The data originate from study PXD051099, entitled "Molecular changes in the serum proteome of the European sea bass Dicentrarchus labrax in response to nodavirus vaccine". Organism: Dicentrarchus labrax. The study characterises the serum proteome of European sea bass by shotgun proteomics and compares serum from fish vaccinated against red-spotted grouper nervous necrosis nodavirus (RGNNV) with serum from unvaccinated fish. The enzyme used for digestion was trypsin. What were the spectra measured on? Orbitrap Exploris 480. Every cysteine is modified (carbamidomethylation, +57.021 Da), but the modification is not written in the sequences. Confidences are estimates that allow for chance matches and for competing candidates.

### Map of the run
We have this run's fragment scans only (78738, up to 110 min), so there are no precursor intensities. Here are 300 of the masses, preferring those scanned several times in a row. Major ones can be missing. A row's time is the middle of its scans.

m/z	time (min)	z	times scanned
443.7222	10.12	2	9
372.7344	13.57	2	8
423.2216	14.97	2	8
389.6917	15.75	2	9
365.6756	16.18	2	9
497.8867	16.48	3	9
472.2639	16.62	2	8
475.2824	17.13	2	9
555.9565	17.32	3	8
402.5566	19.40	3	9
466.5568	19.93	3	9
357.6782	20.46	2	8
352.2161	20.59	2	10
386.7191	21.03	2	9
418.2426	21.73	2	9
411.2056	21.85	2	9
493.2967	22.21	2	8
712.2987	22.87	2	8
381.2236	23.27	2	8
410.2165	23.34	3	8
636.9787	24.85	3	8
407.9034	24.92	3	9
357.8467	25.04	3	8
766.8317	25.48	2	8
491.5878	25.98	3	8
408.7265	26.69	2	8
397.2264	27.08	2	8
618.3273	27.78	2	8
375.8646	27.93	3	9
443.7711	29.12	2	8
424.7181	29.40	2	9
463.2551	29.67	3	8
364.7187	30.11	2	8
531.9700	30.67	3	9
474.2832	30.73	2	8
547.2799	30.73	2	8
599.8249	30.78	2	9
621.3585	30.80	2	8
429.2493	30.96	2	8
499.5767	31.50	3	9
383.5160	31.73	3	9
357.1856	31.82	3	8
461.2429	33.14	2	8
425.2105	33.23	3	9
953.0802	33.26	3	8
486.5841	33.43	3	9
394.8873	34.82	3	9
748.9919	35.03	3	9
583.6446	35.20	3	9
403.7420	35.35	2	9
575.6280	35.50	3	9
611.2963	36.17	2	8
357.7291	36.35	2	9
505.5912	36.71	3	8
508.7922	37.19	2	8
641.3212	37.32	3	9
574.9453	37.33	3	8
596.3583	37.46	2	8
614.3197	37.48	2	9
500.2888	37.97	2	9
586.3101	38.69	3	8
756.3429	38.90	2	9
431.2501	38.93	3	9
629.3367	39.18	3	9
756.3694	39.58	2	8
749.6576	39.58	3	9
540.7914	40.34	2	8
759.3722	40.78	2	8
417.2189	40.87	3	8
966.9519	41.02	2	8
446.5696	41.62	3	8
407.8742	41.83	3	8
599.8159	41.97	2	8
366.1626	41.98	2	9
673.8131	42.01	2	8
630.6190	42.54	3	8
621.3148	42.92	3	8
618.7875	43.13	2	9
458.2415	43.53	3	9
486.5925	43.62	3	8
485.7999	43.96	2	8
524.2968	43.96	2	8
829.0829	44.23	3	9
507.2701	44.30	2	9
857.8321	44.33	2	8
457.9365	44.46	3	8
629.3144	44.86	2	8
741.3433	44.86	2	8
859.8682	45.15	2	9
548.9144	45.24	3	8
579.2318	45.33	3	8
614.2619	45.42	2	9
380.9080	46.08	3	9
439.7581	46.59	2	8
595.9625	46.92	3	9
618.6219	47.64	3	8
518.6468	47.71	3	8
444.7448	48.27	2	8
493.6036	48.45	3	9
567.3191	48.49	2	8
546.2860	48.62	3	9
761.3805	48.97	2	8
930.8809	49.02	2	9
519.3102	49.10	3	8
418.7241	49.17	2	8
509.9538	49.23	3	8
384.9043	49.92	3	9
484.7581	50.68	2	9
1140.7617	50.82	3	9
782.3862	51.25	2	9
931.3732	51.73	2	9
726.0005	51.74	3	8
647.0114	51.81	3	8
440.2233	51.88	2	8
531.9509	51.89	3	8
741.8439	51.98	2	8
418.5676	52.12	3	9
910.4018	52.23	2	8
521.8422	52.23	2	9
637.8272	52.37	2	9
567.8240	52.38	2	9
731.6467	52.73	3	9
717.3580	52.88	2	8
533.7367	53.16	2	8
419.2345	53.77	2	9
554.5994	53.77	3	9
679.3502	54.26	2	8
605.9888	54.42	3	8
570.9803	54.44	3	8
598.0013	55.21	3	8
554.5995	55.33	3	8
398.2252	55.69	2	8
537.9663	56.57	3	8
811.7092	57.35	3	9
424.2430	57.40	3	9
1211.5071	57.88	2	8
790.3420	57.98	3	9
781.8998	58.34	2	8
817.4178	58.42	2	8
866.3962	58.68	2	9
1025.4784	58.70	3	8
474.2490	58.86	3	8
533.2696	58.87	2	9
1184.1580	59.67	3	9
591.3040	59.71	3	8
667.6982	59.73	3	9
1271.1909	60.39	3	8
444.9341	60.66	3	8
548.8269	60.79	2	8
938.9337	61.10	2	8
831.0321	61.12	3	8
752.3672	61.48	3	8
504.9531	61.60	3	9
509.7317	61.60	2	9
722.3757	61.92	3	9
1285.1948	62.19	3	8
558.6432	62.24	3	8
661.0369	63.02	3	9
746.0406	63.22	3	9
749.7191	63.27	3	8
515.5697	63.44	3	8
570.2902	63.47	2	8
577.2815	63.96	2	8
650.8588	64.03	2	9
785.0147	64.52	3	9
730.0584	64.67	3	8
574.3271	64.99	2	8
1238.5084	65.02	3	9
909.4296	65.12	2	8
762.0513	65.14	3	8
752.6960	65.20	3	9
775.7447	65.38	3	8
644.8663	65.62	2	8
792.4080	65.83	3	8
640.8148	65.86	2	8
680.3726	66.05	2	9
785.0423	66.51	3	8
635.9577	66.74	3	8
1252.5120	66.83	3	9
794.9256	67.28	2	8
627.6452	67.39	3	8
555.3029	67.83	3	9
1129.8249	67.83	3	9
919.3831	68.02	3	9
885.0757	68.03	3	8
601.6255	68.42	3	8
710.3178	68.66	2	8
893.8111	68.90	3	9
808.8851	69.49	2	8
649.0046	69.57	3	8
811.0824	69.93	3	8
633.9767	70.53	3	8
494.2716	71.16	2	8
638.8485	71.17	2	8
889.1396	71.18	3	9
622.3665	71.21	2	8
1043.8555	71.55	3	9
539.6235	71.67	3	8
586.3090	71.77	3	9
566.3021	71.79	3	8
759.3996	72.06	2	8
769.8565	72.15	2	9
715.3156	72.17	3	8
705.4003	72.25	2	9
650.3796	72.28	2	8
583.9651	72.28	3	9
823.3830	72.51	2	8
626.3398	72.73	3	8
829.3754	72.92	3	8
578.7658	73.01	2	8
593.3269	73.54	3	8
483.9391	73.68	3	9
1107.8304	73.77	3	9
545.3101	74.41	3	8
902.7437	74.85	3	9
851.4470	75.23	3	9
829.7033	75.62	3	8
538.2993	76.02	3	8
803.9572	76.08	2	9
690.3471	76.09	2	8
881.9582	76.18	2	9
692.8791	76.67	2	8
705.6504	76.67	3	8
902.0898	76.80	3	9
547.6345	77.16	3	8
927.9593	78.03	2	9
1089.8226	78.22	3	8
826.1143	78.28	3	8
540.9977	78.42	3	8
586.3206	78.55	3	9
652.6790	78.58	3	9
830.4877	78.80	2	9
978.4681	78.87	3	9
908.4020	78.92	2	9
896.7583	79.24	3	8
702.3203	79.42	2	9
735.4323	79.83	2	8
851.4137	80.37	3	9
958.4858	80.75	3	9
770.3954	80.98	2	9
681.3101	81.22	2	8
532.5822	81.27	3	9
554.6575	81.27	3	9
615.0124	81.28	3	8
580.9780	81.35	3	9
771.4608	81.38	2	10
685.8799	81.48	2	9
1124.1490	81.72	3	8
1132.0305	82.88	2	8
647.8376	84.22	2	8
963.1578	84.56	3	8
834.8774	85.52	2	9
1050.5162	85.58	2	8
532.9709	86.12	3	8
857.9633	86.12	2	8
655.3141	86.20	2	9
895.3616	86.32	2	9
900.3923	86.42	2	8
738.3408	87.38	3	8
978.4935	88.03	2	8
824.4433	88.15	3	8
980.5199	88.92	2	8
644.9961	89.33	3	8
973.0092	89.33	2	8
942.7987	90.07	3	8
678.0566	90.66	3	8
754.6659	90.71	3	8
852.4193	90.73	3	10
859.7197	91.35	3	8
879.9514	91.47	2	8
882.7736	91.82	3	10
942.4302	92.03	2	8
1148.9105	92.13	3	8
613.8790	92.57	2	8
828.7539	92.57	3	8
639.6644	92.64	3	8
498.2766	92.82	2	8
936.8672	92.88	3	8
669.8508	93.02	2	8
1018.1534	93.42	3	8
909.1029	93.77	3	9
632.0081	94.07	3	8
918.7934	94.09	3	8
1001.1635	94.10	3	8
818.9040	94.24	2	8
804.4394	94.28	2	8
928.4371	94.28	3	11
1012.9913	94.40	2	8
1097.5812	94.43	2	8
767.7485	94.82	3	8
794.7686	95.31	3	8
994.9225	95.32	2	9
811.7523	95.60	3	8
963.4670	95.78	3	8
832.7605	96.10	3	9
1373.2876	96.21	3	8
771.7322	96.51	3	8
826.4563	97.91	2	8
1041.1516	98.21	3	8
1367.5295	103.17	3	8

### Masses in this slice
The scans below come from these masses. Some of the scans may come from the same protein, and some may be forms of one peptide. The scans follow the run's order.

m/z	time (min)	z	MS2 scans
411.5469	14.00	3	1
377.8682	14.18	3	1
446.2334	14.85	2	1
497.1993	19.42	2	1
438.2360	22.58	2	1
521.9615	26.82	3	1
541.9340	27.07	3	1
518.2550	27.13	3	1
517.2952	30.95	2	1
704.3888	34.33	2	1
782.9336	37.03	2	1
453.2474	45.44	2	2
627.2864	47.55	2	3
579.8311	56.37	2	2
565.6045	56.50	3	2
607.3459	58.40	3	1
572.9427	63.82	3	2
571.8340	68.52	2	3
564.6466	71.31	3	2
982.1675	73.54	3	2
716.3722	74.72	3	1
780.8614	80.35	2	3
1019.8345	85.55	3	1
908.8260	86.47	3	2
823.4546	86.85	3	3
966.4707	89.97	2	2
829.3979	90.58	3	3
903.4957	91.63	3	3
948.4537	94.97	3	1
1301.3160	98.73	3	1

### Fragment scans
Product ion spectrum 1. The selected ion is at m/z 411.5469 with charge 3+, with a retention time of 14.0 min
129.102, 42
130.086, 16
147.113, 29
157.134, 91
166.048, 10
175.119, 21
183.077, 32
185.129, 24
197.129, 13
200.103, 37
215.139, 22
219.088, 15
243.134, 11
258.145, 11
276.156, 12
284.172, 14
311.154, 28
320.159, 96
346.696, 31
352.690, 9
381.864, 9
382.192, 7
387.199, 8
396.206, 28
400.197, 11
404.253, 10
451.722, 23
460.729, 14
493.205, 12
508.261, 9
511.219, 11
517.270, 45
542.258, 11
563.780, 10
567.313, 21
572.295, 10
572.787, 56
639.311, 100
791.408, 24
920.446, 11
Fragment matches: 147.113 y1 +K; 276.156 y2 +E; 404.253 y3 +K; 567.313 y4 +Y; 352.690 y5²⁺ +H; 791.408 y6 +S; 396.206 y6²⁺; 920.446 y7 +E; 460.729 y7²⁺; 517.270 y8²⁺ +L; 200.103 b2 +AQ; 129.102 y1-H2O; 130.086 y1-NH3; 258.145 y2-H2O; 387.199 y6-H2O²⁺; 451.722 y7-H2O²⁺; 508.261 y8-H2O²⁺; 572.295 y9-H2O²⁺; 572.787 y9-NH3²⁺; 183.077 b2-NH3; 215.139 int LE-CO; 243.134 int LE
Interpretation: AQLESHYKEK - near certain
From: Complement component c3b, tandem duplicate 1 (LOC127354096, A0A8C4GSL5)

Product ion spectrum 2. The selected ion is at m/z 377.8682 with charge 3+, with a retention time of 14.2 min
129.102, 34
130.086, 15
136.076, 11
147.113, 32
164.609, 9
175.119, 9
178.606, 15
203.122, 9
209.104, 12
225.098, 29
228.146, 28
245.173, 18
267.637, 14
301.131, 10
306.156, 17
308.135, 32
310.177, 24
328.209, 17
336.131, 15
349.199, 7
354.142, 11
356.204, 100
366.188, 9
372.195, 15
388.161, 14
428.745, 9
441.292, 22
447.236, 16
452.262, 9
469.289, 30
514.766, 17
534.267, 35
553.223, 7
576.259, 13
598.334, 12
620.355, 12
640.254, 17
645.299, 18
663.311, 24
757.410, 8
Fragment matches: 147.113 y1 +K; 310.177 y2 +Y; 447.236 y3 +H; 534.267 y4 +S; 267.637 y4²⁺; 663.311 y5 +E; 228.146 b2 +RA; 356.204 b3 +Q; 178.606 b3²⁺; 469.289 b4 +L; 598.334 b5 +E; 129.102 y1-H2O; 130.086 y1-NH3; 645.299 y5-H2O; 452.262 b4-NH3; 328.209 a3; 441.292 a4; 372.195 precursor-NH3³⁺; 225.098 int SH; 301.131 int HY; 336.131 int ESH-H2O; 354.142 int ESH; 388.161 int SHY; 136.076 Imm-Y
Interpretation: RAQLESHYK - near certain
From: Complement component c3b, tandem duplicate 1 (LOC127354096, A0A8C4GSL5)

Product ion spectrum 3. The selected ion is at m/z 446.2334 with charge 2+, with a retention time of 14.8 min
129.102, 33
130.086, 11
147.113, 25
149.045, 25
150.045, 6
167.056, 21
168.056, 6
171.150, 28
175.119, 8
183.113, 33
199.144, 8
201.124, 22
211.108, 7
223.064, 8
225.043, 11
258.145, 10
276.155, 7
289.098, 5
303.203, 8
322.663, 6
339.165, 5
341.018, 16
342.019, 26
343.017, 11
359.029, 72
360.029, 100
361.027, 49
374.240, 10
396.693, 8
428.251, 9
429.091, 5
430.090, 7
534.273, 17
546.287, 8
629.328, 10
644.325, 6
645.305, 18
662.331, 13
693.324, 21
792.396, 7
Fragment matches: 147.113 y1 +K; 374.240 y3 +VQ; 546.287 y5 +DG; 693.324 y6 +M(ox); 792.396 y7 +V; 199.144 b2 +VV; 129.102 y1-H2O; 130.086 y1-NH3; 258.145 y2-NH3; 629.328 y6-CH4SO; 171.150 a2
Interpretation: VVM(ox)DGVQK - near certain
From: Complement component c3b, tandem duplicate 1 (LOC127354096, A0A8C4GSL5)

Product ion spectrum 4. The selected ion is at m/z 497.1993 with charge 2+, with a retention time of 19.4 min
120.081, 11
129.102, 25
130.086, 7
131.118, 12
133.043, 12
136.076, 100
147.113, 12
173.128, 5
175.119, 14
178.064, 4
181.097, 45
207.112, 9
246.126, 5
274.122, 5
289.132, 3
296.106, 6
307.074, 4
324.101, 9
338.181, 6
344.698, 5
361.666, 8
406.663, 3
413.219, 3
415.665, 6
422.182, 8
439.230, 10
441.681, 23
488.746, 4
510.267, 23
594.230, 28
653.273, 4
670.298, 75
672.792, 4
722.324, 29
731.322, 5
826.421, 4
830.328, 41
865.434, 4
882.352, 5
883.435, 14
Fragment matches: 175.119 y1 +R; 338.181 y2 +Y; 439.230 y3 +T; 510.267 y4 +A; 670.298 y5 +C; 830.328 y6 +C; 415.665 y6²⁺; 324.101 b2 +YC; 653.273 y5-NH3; 406.663 y6-H2O²⁺; 296.106 a2; 133.043 Imm-C(cam); 136.076 Imm-Y
Interpretation: YCCATYR - near certain
From: Complement component c3b, tandem duplicate 1 (LOC127354096, A0A8C4GSL5)

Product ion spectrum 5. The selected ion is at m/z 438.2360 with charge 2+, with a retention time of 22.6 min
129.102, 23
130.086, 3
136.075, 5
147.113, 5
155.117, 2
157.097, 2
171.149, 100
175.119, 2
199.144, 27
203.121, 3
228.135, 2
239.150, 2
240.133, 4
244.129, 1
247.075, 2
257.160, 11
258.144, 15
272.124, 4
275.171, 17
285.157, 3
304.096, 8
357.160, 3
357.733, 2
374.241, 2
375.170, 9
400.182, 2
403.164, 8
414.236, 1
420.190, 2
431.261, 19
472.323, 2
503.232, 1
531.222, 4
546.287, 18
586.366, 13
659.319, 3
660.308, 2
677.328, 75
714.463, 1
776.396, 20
Against scan 3, the neutral mass is about 15.99 Da lighter. Recurring here: scan 3's b2, y1, y3 and y5. Shifted by that mass: scan 3's y6 to 677.328, y7 to 776.396.
Fragment matches: 147.113 y1 +K; 275.171 y2 +Q; 374.241 y3 +V; 431.261 y4 +G; 546.287 y5 +D; 677.328 y6 +M; 776.396 y7 +V; 199.144 b2 +VV; 129.102 y1-H2O; 130.086 y1-NH3; 257.160 y2-H2O; 258.144 y2-NH3; 414.236 y4-NH3; 659.319 y6-H2O; 660.308 y6-NH3; 171.149 a2; 157.097 int GV; 228.135 int VQ; 247.075 int MD; 272.124 int DGV; 285.157 int GVQ; 304.096 int MDG; 400.182 int DGVQ; 403.164 int VMDG
Interpretation: VVMDGVQK - near certain
From: Complement component c3b, tandem duplicate 1 (LOC127354096, A0A8C4GSL5)

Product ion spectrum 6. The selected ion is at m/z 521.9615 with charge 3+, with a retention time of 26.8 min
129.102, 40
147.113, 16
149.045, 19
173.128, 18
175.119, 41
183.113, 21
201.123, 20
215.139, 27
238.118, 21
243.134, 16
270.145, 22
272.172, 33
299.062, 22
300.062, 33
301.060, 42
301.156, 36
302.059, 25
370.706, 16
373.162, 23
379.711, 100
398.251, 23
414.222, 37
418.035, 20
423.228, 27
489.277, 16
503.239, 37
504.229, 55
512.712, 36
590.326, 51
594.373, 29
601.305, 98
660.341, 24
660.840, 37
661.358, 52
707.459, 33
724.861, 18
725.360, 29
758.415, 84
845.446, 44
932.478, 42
Fragment matches: 175.119 y1 +R; 601.305 y6; 301.156 y6²⁺; 398.251 b3 +RIQ; 594.373 b5 +PV; 707.459 b6 +L
Interpretation: RIQPVLAGQPGQSGR - very likely
From: Complement component c3b, tandem duplicate 1 (LOC127354096, A0A8C4GSL5)

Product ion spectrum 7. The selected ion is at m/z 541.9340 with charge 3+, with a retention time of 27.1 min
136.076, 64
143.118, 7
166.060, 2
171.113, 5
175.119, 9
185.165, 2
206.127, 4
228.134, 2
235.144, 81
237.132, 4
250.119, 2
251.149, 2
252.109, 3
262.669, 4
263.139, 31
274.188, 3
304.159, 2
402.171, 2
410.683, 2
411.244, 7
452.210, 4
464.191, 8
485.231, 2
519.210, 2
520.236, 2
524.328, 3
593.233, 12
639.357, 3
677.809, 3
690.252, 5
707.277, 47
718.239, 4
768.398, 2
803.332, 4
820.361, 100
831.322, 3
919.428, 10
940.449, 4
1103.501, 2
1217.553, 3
Fragment matches: 175.119 y1 +R; 274.188 y2 +V; 411.244 y3 +H; 206.127 y3²⁺; 524.328 y4 +L; 262.669 y4²⁺; 639.357 y5 +D; 768.398 y6 +E; 940.449 y8 +GD; 1103.501 y9 +Y; 1217.553 y10 +N; 677.809 y11²⁺ +H; 452.210 y11³⁺; 485.231 y12³⁺ +V; 171.113 b2 +AV; 143.118 a2; 136.076 Imm-Y
Interpretation: AVVHNYGDEDLHVR - near certain
From: Complement component c3b, tandem duplicate 1 (LOC127354096, A0A8C4GSL5)
Further peaks fit a co-eluting peptide: YVINECER [z=2] - 263.139 b2; 304.159 y2; 464.191 y3; 593.233 y4; 707.277 y5; 820.361 y6; 919.428 y7

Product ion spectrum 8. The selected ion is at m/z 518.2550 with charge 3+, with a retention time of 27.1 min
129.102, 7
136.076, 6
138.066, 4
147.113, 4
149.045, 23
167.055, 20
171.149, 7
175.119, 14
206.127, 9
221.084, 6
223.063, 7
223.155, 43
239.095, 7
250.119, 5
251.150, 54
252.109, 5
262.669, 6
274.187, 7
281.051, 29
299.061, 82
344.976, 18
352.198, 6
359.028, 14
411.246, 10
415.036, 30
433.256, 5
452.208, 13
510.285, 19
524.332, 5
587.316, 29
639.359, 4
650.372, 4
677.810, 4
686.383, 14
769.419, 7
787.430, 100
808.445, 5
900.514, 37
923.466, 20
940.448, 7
Relative to scan 7, this peptide measures about 71.04 Da lighter. Shared peaks include scan 7's y3, y3²⁺, y4, y4²⁺, y5, y8, y11²⁺ and y11³⁺.
Fragment matches: 175.119 y1 +R; 274.187 y2 +V; 411.246 y3 +H; 206.127 y3²⁺; 524.332 y4 +L; 262.669 y4²⁺; 639.359 y5 +D; 940.448 y8 +GDE; 677.810 y11²⁺ +HNY; 452.208 y11³⁺; 171.149 a2; 136.076 Imm-Y
Interpretation: VVHNYGDEDLHVR - very likely
From: Complement component c3b, tandem duplicate 1 (LOC127354096, A0A8C4GSL5)

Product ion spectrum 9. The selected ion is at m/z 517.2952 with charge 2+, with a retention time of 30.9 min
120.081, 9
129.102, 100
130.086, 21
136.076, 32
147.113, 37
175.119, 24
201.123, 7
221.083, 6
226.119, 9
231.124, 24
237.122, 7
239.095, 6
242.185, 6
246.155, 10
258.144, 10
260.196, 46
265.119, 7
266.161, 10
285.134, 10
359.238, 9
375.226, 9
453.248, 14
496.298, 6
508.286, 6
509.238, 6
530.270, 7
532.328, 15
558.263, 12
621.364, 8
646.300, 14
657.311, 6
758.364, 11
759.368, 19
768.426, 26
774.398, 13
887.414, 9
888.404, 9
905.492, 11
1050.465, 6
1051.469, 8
Fragment matches: 147.113 y1 +K; 260.196 y2 +L; 375.226 y3 +D; 621.364 y5 +FV; 768.426 y6 +F; 905.492 y7 +H; 453.248 y7²⁺; 266.161 b2 +KH; 774.398 b6; 129.102 y1-H2O; 130.086 y1-NH3; 242.185 y2-H2O; 508.286 precursor-H2O²⁺; 509.238 int FFVD; 120.081 Imm-F
Interpretation: KHFFVDLK - near certain
From: Complement component c3b, tandem duplicate 1 (LOC127354096, A0A8C4GSL5)

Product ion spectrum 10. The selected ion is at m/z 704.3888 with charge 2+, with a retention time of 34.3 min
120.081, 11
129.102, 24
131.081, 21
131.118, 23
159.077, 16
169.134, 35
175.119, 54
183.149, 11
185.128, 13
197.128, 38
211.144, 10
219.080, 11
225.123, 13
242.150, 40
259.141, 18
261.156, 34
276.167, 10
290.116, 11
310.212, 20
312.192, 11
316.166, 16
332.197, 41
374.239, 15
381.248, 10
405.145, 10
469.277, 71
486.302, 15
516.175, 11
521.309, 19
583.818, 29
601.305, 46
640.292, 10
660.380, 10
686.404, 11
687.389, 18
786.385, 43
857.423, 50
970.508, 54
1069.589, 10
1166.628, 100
Against scan 6, this peptide measures about 156.10 Da lighter. Recurring here: that scan's y1 and y6. Shifted by that mass: that scan's b3 to 242.150 (b2 here).
Fragment matches: 175.119 y1 +R; 601.305 y6; 786.385 y8 +GQ; 857.423 y9 +A; 970.508 y10 +L; 1166.628 y12 +PV; 583.818 y12²⁺; 242.150 b2 +IQ; 225.123 b2-NH3; 169.134 int PV-CO; 185.128 int LA; 197.128 int PV; 310.212 int PVL; 381.248 int PVLA
Interpretation: IQPVLAGQPGQSGR - near certain
From: Complement component c3b, tandem duplicate 1 (LOC127354096, A0A8C4GSL5)

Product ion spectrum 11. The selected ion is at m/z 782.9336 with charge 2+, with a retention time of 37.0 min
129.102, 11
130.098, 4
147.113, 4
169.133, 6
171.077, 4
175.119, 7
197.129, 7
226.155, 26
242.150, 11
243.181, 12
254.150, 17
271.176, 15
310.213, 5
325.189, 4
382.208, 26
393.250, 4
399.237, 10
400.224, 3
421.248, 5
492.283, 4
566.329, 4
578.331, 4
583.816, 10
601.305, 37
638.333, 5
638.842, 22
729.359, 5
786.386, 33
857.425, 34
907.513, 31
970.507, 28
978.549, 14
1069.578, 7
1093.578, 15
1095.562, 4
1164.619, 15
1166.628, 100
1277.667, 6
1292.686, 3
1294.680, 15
Against scan 6, the neutral mass is about 0.99 Da heavier. Recurring here: that scan's y1 and y6. Shifted by that mass: that scan's b3 to 399.237.
Fragment matches: 175.119 y1 +R; 601.305 y6; 729.359 y7 +Q; 786.386 y8 +G; 857.425 y9 +A; 970.507 y10 +L; 1069.578 y11 +V; 1166.628 y12 +P; 583.816 y12²⁺; 1294.680 y13 +Q; 271.176 b2 +R(cit)I; 399.237 b3 +Q; 1277.667 y13-NH3; 638.842 y13-H2O²⁺; 254.150 b2-NH3; 382.208 b3-NH3; 578.331 b5-NH3; 130.098 a1; 243.181 a2; 169.133 int PV-CO; 197.129 int PV; 242.150 int IQ; 310.213 int PVL; 325.189 int QPV; 566.329 int PVLAGQ
Interpretation: R(cit)IQPVLAGQPGQSGR - very likely
From: Complement component c3b, tandem duplicate 1 (LOC127354096, A0A8C4GSL5)

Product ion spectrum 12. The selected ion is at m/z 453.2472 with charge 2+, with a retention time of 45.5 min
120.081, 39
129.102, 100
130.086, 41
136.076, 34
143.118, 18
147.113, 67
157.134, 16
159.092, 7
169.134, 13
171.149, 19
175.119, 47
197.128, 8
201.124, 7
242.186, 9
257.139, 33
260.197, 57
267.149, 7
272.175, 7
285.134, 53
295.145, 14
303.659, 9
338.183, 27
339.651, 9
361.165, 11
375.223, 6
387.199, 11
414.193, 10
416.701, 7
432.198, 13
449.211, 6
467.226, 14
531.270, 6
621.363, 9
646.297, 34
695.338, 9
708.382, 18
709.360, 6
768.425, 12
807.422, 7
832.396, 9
Relative to scan 9, the neutral mass is about 128.10 Da lighter. Recurring here: scan 9's y1, y2, y3, y5 and y6. Shifted by that mass: that scan's b6 to 646.297 (b5 here).
Fragment matches: 147.113 y1 +K; 260.197 y2 +L; 375.223 y3 +D; 621.363 y5 +FV; 768.425 y6 +F; 285.134 b2 +HF; 432.198 b3 +F; 531.270 b4 +V; 646.297 b5 +D; 129.102 y1-H2O; 130.086 y1-NH3; 242.186 y2-H2O; 414.193 b3-H2O; 257.139 a2; 267.149 int FF-CO; 295.145 int FF; 120.081 Imm-F
Interpretation: HFFVDLK - near certain
From: Complement component c3b, tandem duplicate 1 (LOC127354096, A0A8C4GSL5)

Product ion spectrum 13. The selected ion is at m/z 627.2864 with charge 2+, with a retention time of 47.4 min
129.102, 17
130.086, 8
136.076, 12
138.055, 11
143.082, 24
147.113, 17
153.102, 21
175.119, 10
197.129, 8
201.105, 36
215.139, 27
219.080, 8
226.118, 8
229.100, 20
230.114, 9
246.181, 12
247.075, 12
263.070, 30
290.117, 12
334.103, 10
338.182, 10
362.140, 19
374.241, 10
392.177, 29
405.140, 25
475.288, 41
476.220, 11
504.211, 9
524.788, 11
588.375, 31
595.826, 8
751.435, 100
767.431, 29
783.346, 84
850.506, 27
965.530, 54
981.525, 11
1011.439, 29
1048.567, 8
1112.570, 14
Fragment matches: 175.119 y1 +R; 783.346 y6; 392.177 y6²⁺; 1011.439 y8 +PM; 215.139 a2; 136.076 Imm-Y
Interpretation: EIPMPYSCTR - very likely
From: Complement component c3b, tandem duplicate 1 (LOC127354096, A0A8C4GSL5)
Further peaks fit a co-eluting peptide: AAM(ox)DVYLTQVK [z=2] - 143.082 b2; 147.113 y1; 246.181 y2; 290.117 b3; 374.241 y3; 475.288 y4; 504.211 b5; 588.375 y5; 751.435 y6; 850.506 y7; 965.530 y8; 1112.570 y9

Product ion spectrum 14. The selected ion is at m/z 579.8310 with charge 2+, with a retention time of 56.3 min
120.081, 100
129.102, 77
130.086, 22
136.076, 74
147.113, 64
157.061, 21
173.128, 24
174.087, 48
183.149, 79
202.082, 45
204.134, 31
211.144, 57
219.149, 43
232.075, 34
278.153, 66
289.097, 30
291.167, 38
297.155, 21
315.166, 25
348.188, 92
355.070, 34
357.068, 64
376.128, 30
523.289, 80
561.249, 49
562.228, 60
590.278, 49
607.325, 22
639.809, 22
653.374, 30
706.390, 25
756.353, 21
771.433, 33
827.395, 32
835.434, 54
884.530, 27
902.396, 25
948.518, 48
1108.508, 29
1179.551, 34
Fragment matches: 607.325 y5; 706.390 y6 +V; 835.434 y7 +E; 948.518 y8 +L; 523.289 y9²⁺ +P; 211.144 b2 +LP; 771.433 y7-CH4SO; 183.149 a2
Interpretation: LPLEVM(ox)VVSR - near certain
From: Complement component c3b, tandem duplicate 1 (LOC127354096, A0A8C4GSL5)
Further peaks fit a co-eluting peptide: NSLFVASGHASLYDMK [z=3] - 147.113 y1; 202.082 b2; 278.153 y2; 315.166 b3; 827.395 y7; 1108.508 y10; 1179.551 y11

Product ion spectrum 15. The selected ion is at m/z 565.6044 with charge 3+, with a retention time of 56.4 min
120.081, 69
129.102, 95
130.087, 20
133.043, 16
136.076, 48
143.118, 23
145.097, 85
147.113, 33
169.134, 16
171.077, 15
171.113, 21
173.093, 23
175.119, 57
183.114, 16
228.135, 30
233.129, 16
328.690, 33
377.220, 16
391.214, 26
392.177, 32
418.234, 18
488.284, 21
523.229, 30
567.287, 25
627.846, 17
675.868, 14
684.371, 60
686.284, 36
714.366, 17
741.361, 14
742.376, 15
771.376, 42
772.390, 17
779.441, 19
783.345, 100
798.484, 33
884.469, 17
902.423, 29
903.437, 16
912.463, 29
Compared with scan 13, this peptide measures about 441.23 Da heavier. The peaks in common include scan 13's y1, y6 and y6²⁺.
Fragment matches: 175.119 y1 +R; 523.229 y4 +SCT; 783.345 y6 +PY; 392.177 y6²⁺; 684.371 b6; 391.214 b7²⁺ +P; 912.463 b8 +M; 884.469 a8; 133.043 Imm-C(cam); 136.076 Imm-Y
Interpretation: DGLREIPMPYSCTR - very likely
From: Complement component c3b, tandem duplicate 1 (LOC127354096, A0A8C4GSL5)

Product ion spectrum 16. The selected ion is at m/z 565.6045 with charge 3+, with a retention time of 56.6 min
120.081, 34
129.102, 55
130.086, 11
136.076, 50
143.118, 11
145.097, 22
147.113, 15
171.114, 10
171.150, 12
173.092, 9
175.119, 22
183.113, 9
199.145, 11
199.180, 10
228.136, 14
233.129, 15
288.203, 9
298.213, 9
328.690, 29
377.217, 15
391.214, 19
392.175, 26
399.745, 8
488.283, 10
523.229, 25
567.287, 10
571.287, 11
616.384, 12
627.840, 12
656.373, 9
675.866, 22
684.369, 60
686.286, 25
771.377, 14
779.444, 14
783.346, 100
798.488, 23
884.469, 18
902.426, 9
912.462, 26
The same precursor as scan 15 and at about the same time. Recurring here: that scan's b6, b7²⁺, b8, y1, y4, y6 and y6²⁺.
Fragment matches: 175.119 y1 +R; 523.229 y4 +SCT; 686.286 y5 +Y; 783.346 y6 +P; 392.175 y6²⁺; 571.287 b5; 684.369 b6 +I; 391.214 b7²⁺ +P; 912.462 b8 +M; 656.373 a6; 884.469 a8; 143.118 int GL-CO; 171.114 int GL; 136.076 Imm-Y
Interpretation: DGLREIPMPYSCTR - near certain
From: Complement component c3b, tandem duplicate 1 (LOC127354096, A0A8C4GSL5)

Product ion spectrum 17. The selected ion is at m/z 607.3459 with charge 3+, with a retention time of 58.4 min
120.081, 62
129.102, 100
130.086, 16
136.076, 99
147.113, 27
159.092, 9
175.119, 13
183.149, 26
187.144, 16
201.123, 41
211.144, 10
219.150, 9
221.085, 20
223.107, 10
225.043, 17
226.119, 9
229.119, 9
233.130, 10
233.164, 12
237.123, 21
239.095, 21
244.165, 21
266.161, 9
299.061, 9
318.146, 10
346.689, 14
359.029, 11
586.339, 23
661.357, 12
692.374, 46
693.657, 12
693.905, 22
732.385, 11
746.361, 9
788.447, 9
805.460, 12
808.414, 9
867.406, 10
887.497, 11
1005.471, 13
Fragment matches: 175.119 y1 +R; 692.374 y6; 346.689 y6²⁺; 805.460 y7 +L; 266.161 b2 +KH; 120.081 Imm-F; 136.076 Imm-Y
Interpretation: KHFFVDLKLPYSVAR - very likely
From: Complement component c3b, tandem duplicate 1 (LOC127354096, A0A8C4GSL5)

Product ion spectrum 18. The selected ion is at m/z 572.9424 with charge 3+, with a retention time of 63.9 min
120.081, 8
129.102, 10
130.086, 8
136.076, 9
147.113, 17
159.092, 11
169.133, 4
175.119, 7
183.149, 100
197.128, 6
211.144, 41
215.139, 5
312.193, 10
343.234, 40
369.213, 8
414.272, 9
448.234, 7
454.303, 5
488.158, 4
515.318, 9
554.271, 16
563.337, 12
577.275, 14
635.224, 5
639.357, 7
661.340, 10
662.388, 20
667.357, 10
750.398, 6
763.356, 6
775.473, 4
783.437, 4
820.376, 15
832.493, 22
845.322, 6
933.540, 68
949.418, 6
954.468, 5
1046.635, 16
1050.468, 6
Fragment matches: 175.119 y1 +R; 448.234 y3 +CI; 577.275 y4 +E; 763.356 y5 +W; 820.376 y6 +G; 949.418 y7 +E; 1050.468 y8 +T; 554.271 b4; 667.357 b5 +I; 954.468 b8 +TEG; 750.398 b6-H2O; 639.357 a5; 120.081 Imm-F; 136.076 Imm-Y; 159.092 Imm-W
Interpretation: RSFYITEGWECIR - near certain
From: Complement component c3b, tandem duplicate 1 (LOC127354096, A0A8C4GSL5)

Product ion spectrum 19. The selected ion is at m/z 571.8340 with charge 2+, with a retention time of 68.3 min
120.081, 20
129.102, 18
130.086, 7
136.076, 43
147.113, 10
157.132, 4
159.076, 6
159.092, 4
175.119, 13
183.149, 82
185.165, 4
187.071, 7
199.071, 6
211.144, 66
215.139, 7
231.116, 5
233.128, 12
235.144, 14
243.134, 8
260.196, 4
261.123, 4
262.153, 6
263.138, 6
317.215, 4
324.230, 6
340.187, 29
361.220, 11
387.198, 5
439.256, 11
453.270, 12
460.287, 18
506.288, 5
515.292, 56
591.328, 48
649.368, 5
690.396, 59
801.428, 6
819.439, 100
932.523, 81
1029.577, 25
Against scan 14, this peptide measures about 15.99 Da lighter. Recurring here: that scan's b2. Moved by the same mass, divided by the ion's charge: that scan's y5 to 591.328, y6 to 690.396, y7 to 819.439, y8 to 932.523, y9²⁺ to 515.292.
Fragment matches: 175.119 y1 +R; 262.153 y2 +S; 361.220 y3 +V; 460.287 y4 +V; 591.328 y5 +M; 690.396 y6 +V; 819.439 y7 +E; 932.523 y8 +L; 1029.577 y9 +P; 515.292 y9²⁺; 211.144 b2 +LP; 324.230 b3 +L; 453.270 b4 +E; 801.428 y7-H2O; 506.288 y9-H2O²⁺; 183.149 a2; 215.139 int LE-CO; 231.116 int VM; 243.134 int LE; 340.187 int PLE; 439.256 int PLEV
Interpretation: LPLEVMVVSR - near certain
From: Complement component c3b, tandem duplicate 1 (LOC127354096, A0A8C4GSL5)

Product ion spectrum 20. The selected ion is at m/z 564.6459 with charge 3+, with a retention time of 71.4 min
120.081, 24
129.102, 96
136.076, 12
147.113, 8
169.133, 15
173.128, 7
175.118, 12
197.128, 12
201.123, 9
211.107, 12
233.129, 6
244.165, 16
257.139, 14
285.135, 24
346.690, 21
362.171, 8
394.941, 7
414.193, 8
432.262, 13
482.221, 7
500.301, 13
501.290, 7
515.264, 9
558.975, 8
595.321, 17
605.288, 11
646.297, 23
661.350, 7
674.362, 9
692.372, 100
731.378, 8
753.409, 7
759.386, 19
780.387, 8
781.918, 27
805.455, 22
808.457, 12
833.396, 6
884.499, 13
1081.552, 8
Compared with scan 17, this peptide measures about 128.10 Da lighter. Shared peaks include scan 17's y1, y6, y6²⁺ and y7.
Fragment matches: 175.118 y1 +R; 432.262 y4 +SVA; 595.321 y5 +Y; 692.372 y6 +P; 346.690 y6²⁺; 805.455 y7 +L; 285.135 b2 +HF; 646.297 b5 +FVD; 759.386 b6 +L; 674.362 b11²⁺; 414.193 b3-H2O; 257.139 a2; 558.975 precursor-NH3³⁺; 362.171 int FVD; 120.081 Imm-F; 136.076 Imm-Y
Interpretation: HFFVDLKLPYSVAR - near certain
From: Complement component c3b, tandem duplicate 1 (LOC127354096, A0A8C4GSL5)

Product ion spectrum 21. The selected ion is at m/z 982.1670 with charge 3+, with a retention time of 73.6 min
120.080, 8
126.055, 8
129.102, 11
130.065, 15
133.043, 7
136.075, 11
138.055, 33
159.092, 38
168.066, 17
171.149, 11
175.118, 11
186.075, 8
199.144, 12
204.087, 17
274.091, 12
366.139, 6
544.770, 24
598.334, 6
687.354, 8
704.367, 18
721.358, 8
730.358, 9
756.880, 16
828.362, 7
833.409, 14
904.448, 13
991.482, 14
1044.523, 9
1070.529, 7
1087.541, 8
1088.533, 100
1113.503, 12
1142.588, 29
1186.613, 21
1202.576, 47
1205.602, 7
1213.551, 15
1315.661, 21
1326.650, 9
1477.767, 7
Fragment matches: 175.118 y1 +R; 704.367 y7; 833.409 y8 +E; 904.448 y9 +A; 991.482 y10 +S; 1088.533 y11 +P; 544.770 y11²⁺; 1202.576 y12 +N; 1315.661 y13 +L; 1044.523 y20²⁺; 199.144 b2 +VV; 1087.541 b10; 1186.613 b11 +V; 730.358 b13²⁺ +WS; 1070.529 b10-NH3; 721.358 b13-H2O²⁺; 756.880 b14-H2O²⁺; 171.149 a2; 159.092 Imm-W
Interpretation: VVMDGVQKTEVWSAVLNPSAEGGSQTVR - very likely
From: Complement component c3b, tandem duplicate 1 (LOC127354096, A0A8C4GSL5)

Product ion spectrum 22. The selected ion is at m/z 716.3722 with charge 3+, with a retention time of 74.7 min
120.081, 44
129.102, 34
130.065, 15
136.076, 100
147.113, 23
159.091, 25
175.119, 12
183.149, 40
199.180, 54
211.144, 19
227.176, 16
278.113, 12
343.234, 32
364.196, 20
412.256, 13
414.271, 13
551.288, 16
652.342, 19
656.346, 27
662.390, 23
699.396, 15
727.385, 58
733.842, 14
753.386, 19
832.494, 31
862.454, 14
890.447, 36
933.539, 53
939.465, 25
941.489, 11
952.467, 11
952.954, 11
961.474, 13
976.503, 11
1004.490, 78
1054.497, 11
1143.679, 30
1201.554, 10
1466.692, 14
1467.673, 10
Fragment matches: 175.119 y1 +R; 551.288 y4 +VNY; 652.342 y5 +T; 753.386 y6 +T; 939.465 y7 +W; 1054.497 y8 +D; 1201.554 y9 +F; 1466.692 y11 +HQ; 733.842 y11²⁺; 227.176 b2 +LI; 952.467 y15-NH3²⁺; 199.180 a2; 120.081 Imm-F; 136.076 Imm-Y; 159.091 Imm-W
Interpretation: LIPLSR(cit)HQFDWTTVNYR - likely; else LIPLSRHQ(deam)FDWTTVNYR - long shot
Too few site-determining ions to place the modification firmly.
From: Complement component c3b, tandem duplicate 1 (LOC127354096, A0A8C4GSL5)

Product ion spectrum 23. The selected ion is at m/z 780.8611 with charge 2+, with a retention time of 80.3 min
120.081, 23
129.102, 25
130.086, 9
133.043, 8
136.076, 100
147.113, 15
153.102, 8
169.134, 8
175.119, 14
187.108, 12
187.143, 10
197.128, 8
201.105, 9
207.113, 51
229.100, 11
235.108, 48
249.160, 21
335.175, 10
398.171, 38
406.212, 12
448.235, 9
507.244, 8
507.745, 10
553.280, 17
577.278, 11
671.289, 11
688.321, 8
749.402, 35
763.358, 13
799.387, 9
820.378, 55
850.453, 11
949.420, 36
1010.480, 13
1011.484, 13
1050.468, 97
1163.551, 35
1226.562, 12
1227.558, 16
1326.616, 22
Against scan 18, this peptide measures about 156.10 Da lighter. Recurring here: scan 18's y1, y3, y4, y5, y6, y7 and y8. Moved by the same mass: scan 18's b4 to 398.171 (b3 here).
Fragment matches: 175.119 y1 +R; 448.235 y3 +CI; 577.278 y4 +E; 763.358 y5 +W; 820.378 y6 +G; 949.420 y7 +E; 1050.468 y8 +T; 1163.551 y9 +I; 1326.616 y10 +Y; 235.108 b2 +SF; 398.171 b3 +Y; 207.113 a2; 507.244 int YITE; 120.081 Imm-F; 133.043 Imm-C(cam); 136.076 Imm-Y
Interpretation: SFYITEGWECIR - near certain
From: Complement component c3b, tandem duplicate 1 (LOC127354096, A0A8C4GSL5)

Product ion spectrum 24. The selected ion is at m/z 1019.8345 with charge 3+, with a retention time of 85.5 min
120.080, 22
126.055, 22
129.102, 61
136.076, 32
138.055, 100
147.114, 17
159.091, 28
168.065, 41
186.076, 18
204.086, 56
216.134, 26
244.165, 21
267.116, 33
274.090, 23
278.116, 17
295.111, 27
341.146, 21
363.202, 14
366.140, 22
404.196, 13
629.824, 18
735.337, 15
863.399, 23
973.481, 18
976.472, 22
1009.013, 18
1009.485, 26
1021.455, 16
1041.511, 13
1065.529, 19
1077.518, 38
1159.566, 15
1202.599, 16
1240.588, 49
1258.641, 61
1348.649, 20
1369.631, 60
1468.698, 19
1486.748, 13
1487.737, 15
Fragment matches: 147.114 y1 +K; 1258.641 y12; 629.824 y12²⁺; 1009.013 y18²⁺; 1065.529 y19²⁺ +L; 216.134 b2 +SK; 363.202 b3 +F; 1041.511 b8; 129.102 y1-H2O; 120.080 Imm-F; 136.076 Imm-Y; 159.091 Imm-W
Interpretation: SKFYESWLWMDVNLPSQAERDGLASK - toss-up
From: Complement component c3b, tandem duplicate 1 (LOC127354096, A0A8C4GSL5), if the peptide is right

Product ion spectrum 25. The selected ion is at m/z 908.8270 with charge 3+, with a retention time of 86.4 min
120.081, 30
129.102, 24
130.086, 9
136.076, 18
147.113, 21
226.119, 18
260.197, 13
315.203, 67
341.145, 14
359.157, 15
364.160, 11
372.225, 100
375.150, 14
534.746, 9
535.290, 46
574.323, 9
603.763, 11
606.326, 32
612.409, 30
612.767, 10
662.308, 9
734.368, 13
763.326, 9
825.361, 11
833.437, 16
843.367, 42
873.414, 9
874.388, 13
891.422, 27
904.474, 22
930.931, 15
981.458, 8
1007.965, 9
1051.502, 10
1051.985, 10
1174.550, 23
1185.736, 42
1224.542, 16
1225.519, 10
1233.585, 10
Fragment matches: 147.113 y1 +K; 612.409 y6; 1185.736 y11; 843.367 b7; 534.746 b10²⁺ +PAG; 129.102 y1-H2O; 130.086 y1-NH3; 825.361 b7-H2O; 1224.542 b12-H2O; 1225.519 b12-NH3; 612.767 b12-H2O²⁺; 662.308 b13-H2O²⁺; 226.119 int PAG; 341.145 int TQE-H2O; 359.157 int TQE; 574.323 int PYTIV; 136.076 Imm-Y
Interpretation: HTQEM(ox)SLPAGSSVVVPYTIVPLVVGK - toss-up
From: Complement component c3b, tandem duplicate 1 (LOC127354096, A0A8C4GSL5), if the peptide is right

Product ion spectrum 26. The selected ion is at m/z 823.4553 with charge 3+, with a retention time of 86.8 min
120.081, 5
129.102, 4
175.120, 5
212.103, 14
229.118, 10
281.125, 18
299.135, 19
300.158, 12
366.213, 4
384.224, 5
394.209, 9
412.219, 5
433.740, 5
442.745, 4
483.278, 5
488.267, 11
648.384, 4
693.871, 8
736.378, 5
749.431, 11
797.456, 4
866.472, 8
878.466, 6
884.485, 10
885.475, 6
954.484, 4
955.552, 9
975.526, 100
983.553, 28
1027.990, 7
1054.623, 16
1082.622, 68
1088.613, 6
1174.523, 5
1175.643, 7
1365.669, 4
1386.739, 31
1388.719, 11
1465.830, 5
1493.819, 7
Fragment matches: 175.120 y1 +R; 648.384 y5; 749.431 y6 +T; 878.466 y7 +E; 975.526 y8 +P; 488.267 y8²⁺; 1088.613 y9 +L; 1175.643 y10 +S; 1386.739 y12 +PN; 693.871 y12²⁺; 797.456 b7; 884.485 b8 +S; 442.745 b8²⁺; 983.553 b9 +V; 1082.622 b10 +V; 366.213 y6-H2O²⁺; 866.472 b8-H2O; 433.740 b8-H2O²⁺; 483.278 b9-H2O²⁺; 129.102 a2; 955.552 a9; 1054.623 a10; 212.103 int PN; 281.125 int PNS-H2O; 299.135 int PNS; 412.219 int PNSL; 120.081 Imm-F
Interpretation: VGRIELESVVPNSLPETFINVR - near certain
From: Complement component c3b, tandem duplicate 1 (LOC127354096, A0A8C4GSL5)
Further peaks fit a co-eluting peptide: IDAITTDDAGKTYFFAGPIYMR [z=3] - 229.118 b2; 300.158 b3; 736.378 y6; 954.484 y8; 1365.669 y11

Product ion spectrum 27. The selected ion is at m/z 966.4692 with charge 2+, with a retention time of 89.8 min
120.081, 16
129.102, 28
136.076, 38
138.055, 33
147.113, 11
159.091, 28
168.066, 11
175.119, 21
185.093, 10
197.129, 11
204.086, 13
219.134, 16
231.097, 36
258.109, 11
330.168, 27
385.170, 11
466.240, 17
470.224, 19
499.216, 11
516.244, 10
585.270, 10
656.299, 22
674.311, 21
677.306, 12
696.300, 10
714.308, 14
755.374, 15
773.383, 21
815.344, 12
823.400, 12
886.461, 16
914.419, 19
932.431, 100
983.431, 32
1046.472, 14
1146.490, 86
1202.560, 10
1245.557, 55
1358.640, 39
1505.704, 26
Fragment matches: 219.134 y2 +TV; 677.306 y7; 932.431 y10 +PSA; 1046.472 y11 +N; 231.097 b2 +TE; 330.168 b3 +V; 516.244 b4 +W; 674.311 b6 +SA; 773.383 b7 +V; 886.461 b8 +L; 914.419 y10-H2O; 585.270 b5-H2O; 656.299 b6-H2O; 755.374 b7-H2O; 258.109 int AEG; 385.170 int PSAE; 499.216 int PSAEGG; 159.091 Imm-W
Interpretation: TEVWSAVLNPSAEGGSQTV - near certain
From: Complement component c3b, tandem duplicate 1 (LOC127354096, A0A8C4GSL5)

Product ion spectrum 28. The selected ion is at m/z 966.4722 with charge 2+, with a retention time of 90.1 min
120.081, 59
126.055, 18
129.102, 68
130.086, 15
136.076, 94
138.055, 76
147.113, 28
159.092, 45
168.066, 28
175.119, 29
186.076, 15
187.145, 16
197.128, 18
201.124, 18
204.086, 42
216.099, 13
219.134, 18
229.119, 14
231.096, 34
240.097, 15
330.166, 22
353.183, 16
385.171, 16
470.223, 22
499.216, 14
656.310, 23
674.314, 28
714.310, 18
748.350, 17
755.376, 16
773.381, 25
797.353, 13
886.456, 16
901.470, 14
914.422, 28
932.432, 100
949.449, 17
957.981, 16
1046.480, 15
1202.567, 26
The same precursor as scan 27 and at about the same time. The peaks in common include that scan's b2, b3, b6, b7, b8, y2, y10 and y11.
Fragment matches: 219.134 y2 +TV; 748.350 y8; 932.432 y10 +PS; 1046.480 y11 +N; 231.096 b2 +TE; 330.166 b3 +V; 674.314 b6 +WSA; 773.381 b7 +V; 886.456 b8 +L; 201.124 y2-H2O; 914.422 y10-H2O; 656.310 b6-H2O; 755.376 b7-H2O; 385.171 int PSAE; 499.216 int PSAEGG; 159.092 Imm-W
Interpretation: TEVWSAVLNPSAEGGSQTV - very likely
From: Complement component c3b, tandem duplicate 1 (LOC127354096, A0A8C4GSL5)

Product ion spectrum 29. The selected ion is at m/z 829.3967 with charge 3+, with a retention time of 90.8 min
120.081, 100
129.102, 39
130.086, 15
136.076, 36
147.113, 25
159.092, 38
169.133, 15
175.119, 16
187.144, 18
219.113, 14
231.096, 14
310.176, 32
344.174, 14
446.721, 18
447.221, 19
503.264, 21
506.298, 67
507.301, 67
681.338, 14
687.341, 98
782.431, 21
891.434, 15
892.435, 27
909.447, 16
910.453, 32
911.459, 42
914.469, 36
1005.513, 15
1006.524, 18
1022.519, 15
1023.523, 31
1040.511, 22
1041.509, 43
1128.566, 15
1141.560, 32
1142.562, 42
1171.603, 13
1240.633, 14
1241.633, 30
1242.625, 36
Fragment matches: 175.119 y1 +R; 687.341 y6; 344.174 y6²⁺; 914.469 y8 +NL; 1128.566 y10 +DV; 1041.509 b8; 120.081 Imm-F; 136.076 Imm-Y; 159.092 Imm-W
Interpretation: SKFYESWLWMDVNLPSQAER - very likely
From: Complement component c3b, tandem duplicate 1 (LOC127354096, A0A8C4GSL5)

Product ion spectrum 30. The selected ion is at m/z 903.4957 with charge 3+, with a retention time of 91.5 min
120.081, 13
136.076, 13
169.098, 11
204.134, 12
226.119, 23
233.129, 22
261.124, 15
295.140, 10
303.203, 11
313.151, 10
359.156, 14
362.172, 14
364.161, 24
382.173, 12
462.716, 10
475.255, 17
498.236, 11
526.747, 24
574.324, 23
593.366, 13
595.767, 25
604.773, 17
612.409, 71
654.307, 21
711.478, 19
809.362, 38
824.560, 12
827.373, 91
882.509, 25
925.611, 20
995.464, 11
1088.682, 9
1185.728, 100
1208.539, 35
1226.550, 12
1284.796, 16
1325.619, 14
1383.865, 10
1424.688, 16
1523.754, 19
Fragment matches: 204.134 y2 +GK; 303.203 y3 +V; 612.409 y6 +PLV; 711.478 y7 +V; 824.560 y8 +I; 925.611 y9 +T; 1088.682 y10 +Y; 1185.728 y11 +P; 593.366 y11²⁺; 1284.796 y12 +V; 1383.865 y13 +V; 827.373 b7; 462.716 b8²⁺ +P; 995.464 b9 +A; 498.236 b9²⁺; 526.747 b10²⁺ +G; 1226.550 b12 +SS; 1325.619 b13 +V; 1424.688 b14 +V; 1523.754 b15 +V; 809.362 b7-H2O; 1208.539 b12-H2O; 604.773 b12-H2O²⁺; 654.307 b13-H2O²⁺; 169.098 int PA; 226.119 int PAG; 233.129 int PY-CO; 261.124 int PY; 313.151 int PAGS; 359.156 int TQE; 362.172 int PYT; 475.255 int PYTI; 574.324 int PYTIV; 136.076 Imm-Y
Interpretation: HTQEMSLPAGSSVVVPYTIVPLVVGK - near certain
From: Complement component c3b, tandem duplicate 1 (LOC127354096, A0A8C4GSL5)

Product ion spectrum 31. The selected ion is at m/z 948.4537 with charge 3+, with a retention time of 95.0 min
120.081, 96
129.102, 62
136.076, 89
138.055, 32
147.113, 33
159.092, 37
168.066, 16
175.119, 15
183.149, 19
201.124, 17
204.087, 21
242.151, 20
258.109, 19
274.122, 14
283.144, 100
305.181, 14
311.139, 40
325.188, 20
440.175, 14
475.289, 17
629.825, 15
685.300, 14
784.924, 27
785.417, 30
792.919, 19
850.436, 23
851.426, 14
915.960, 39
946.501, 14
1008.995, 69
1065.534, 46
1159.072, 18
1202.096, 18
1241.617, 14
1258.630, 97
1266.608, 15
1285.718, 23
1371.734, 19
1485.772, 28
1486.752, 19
Fragment matches: 147.113 y1 +K; 305.181 y3 +AS; 475.289 y5 +GL; 946.501 y9; 1258.630 y12 +PSQ; 629.825 y12²⁺; 1371.734 y13 +L; 1485.772 y14 +N; 792.919 y15²⁺ +V; 850.436 y16²⁺ +D; 915.960 y17²⁺ +M; 1008.995 y18²⁺ +W; 1065.534 y19²⁺ +L; 1202.096 y21²⁺ +SW; 1266.608 y22²⁺ +E; 311.139 b2 +FY; 440.175 b3 +E; 129.102 y1-H2O; 201.124 y4-NH3²⁺; 1241.617 y12-NH3; 283.144 a2; 242.151 int GLA; 325.188 int NLP; 120.081 Imm-F; 136.076 Imm-Y; 159.092 Imm-W
Interpretation: FYESWLWMDVNLPSQAERDGLASK isolated at M+1 - near certain
From: Complement component c3b, tandem duplicate 1 (LOC127354096, A0A8C4GSL5)

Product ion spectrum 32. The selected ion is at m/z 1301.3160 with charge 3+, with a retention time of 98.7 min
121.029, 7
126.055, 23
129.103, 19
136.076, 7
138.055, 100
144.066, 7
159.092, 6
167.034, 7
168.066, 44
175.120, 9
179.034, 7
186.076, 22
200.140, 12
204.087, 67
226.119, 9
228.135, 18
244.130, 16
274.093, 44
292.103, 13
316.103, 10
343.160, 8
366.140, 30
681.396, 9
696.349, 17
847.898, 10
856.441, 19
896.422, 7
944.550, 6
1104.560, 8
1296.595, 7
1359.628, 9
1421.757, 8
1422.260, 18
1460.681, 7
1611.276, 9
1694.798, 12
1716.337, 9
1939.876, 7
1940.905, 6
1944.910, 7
Fragment matches: 175.120 y1 +R; 696.349 y5; 896.422 y7 +AE; 1359.628 y11; 1460.681 y12 +T; 1694.798 y14 +PH; 847.898 y14²⁺; 1939.876 y17 +SAS; 1611.276 y29²⁺; 1716.337 y31²⁺ +PL; 228.135 b2 +NL; 343.160 b3 +D; 681.396 b6 +KPL; 1104.560 b21²⁺; 200.140 a2; 136.076 Imm-Y; 159.092 Imm-W
Interpretation: NLDKPLPDSITEWGVLAISASPHTGFCVAEPYNFR - very likely
From: Complement component c3b, tandem duplicate 1 (LOC127354096, A0A8C4GSL5)

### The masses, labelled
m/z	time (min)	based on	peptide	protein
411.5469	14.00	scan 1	AQLESHYKEK	Complement component c3b, tandem duplicate 1 (A0A8C4GSL5)
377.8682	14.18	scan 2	RAQLESHYK	Complement component c3b, tandem duplicate 1 (A0A8C4GSL5)
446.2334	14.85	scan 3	VVM(ox)DGVQK	Complement component c3b, tandem duplicate 1 (A0A8C4GSL5)
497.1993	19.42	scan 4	YCCATYR	Complement component c3b, tandem duplicate 1 (A0A8C4GSL5)
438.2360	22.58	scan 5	VVMDGVQK	Complement component c3b, tandem duplicate 1 (A0A8C4GSL5)
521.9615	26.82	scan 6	RIQPVLAGQPGQSGR	Complement component c3b, tandem duplicate 1 (A0A8C4GSL5)
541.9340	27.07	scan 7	AVVHNYGDEDLHVR	Complement component c3b, tandem duplicate 1 (A0A8C4GSL5)
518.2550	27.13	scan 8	VVHNYGDEDLHVR	Complement component c3b, tandem duplicate 1 (A0A8C4GSL5)
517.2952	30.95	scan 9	KHFFVDLK	Complement component c3b, tandem duplicate 1 (A0A8C4GSL5)
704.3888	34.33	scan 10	IQPVLAGQPGQSGR	Complement component c3b, tandem duplicate 1 (A0A8C4GSL5)
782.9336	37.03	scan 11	R(cit)IQPVLAGQPGQSGR	Complement component c3b, tandem duplicate 1 (A0A8C4GSL5)
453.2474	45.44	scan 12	HFFVDLK	Complement component c3b, tandem duplicate 1 (A0A8C4GSL5)
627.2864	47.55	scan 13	EIPMPYSCTR	Complement component c3b, tandem duplicate 1 (A0A8C4GSL5)
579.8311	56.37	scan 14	LPLEVM(ox)VVSR	Complement component c3b, tandem duplicate 1 (A0A8C4GSL5)
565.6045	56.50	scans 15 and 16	DGLREIPMPYSCTR	Complement component c3b, tandem duplicate 1 (A0A8C4GSL5)
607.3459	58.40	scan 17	KHFFVDLKLPYSVAR	Complement component c3b, tandem duplicate 1 (A0A8C4GSL5)
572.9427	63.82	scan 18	RSFYITEGWECIR	Complement component c3b, tandem duplicate 1 (A0A8C4GSL5)
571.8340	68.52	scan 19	LPLEVMVVSR	Complement component c3b, tandem duplicate 1 (A0A8C4GSL5)
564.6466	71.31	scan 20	HFFVDLKLPYSVAR	Complement component c3b, tandem duplicate 1 (A0A8C4GSL5)
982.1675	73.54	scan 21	VVMDGVQKTEVWSAVLNPSAEGGSQTVR	Complement component c3b, tandem duplicate 1 (A0A8C4GSL5)
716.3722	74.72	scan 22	LIPLSR(cit)HQFDWTTVNYR (site uncertain)	Complement component c3b, tandem duplicate 1 (A0A8C4GSL5)
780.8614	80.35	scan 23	SFYITEGWECIR	Complement component c3b, tandem duplicate 1 (A0A8C4GSL5)
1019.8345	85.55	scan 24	SKFYESWLWMDVNLPSQAERDGLASK (uncertain)	Complement component c3b, tandem duplicate 1 (A0A8C4GSL5), if the peptide is right
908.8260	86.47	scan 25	HTQEM(ox)SLPAGSSVVVPYTIVPLVVGK (uncertain)	Complement component c3b, tandem duplicate 1 (A0A8C4GSL5), if the peptide is right
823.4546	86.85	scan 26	VGRIELESVVPNSLPETFINVR	Complement component c3b, tandem duplicate 1 (A0A8C4GSL5)
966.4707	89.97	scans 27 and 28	TEVWSAVLNPSAEGGSQTV	Complement component c3b, tandem duplicate 1 (A0A8C4GSL5)
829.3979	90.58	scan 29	SKFYESWLWMDVNLPSQAER	Complement component c3b, tandem duplicate 1 (A0A8C4GSL5)
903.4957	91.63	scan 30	HTQEMSLPAGSSVVVPYTIVPLVVGK	Complement component c3b, tandem duplicate 1 (A0A8C4GSL5)
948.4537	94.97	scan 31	FYESWLWMDVNLPSQAERDGLASK isolated at M+1	Complement component c3b, tandem duplicate 1 (A0A8C4GSL5)
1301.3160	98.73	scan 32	NLDKPLPDSITEWGVLAISASPHTGFCVAEPYNFR	Complement component c3b, tandem duplicate 1 (A0A8C4GSL5)

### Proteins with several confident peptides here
- Scans 1, 2, 3, 4, 5, 6, 7, 8, 9, 10, 11, 12, 13, 14, 15, 16, 17, 18, 19, 20, 21, 22, 23, 26, 27, 28, 29, 30, 31 and 32: 25 peptides of Complement component c3b, tandem duplicate 1 (LOC127354096, A0A8C4GSL5). These scans cover residues 701-711, 719-745, 749-755, 801-832, 883-943, 946-960, 968-981, 999-1034 and 1047-1096 of its 1784 residues. Scans 24 and 25 may belong here too.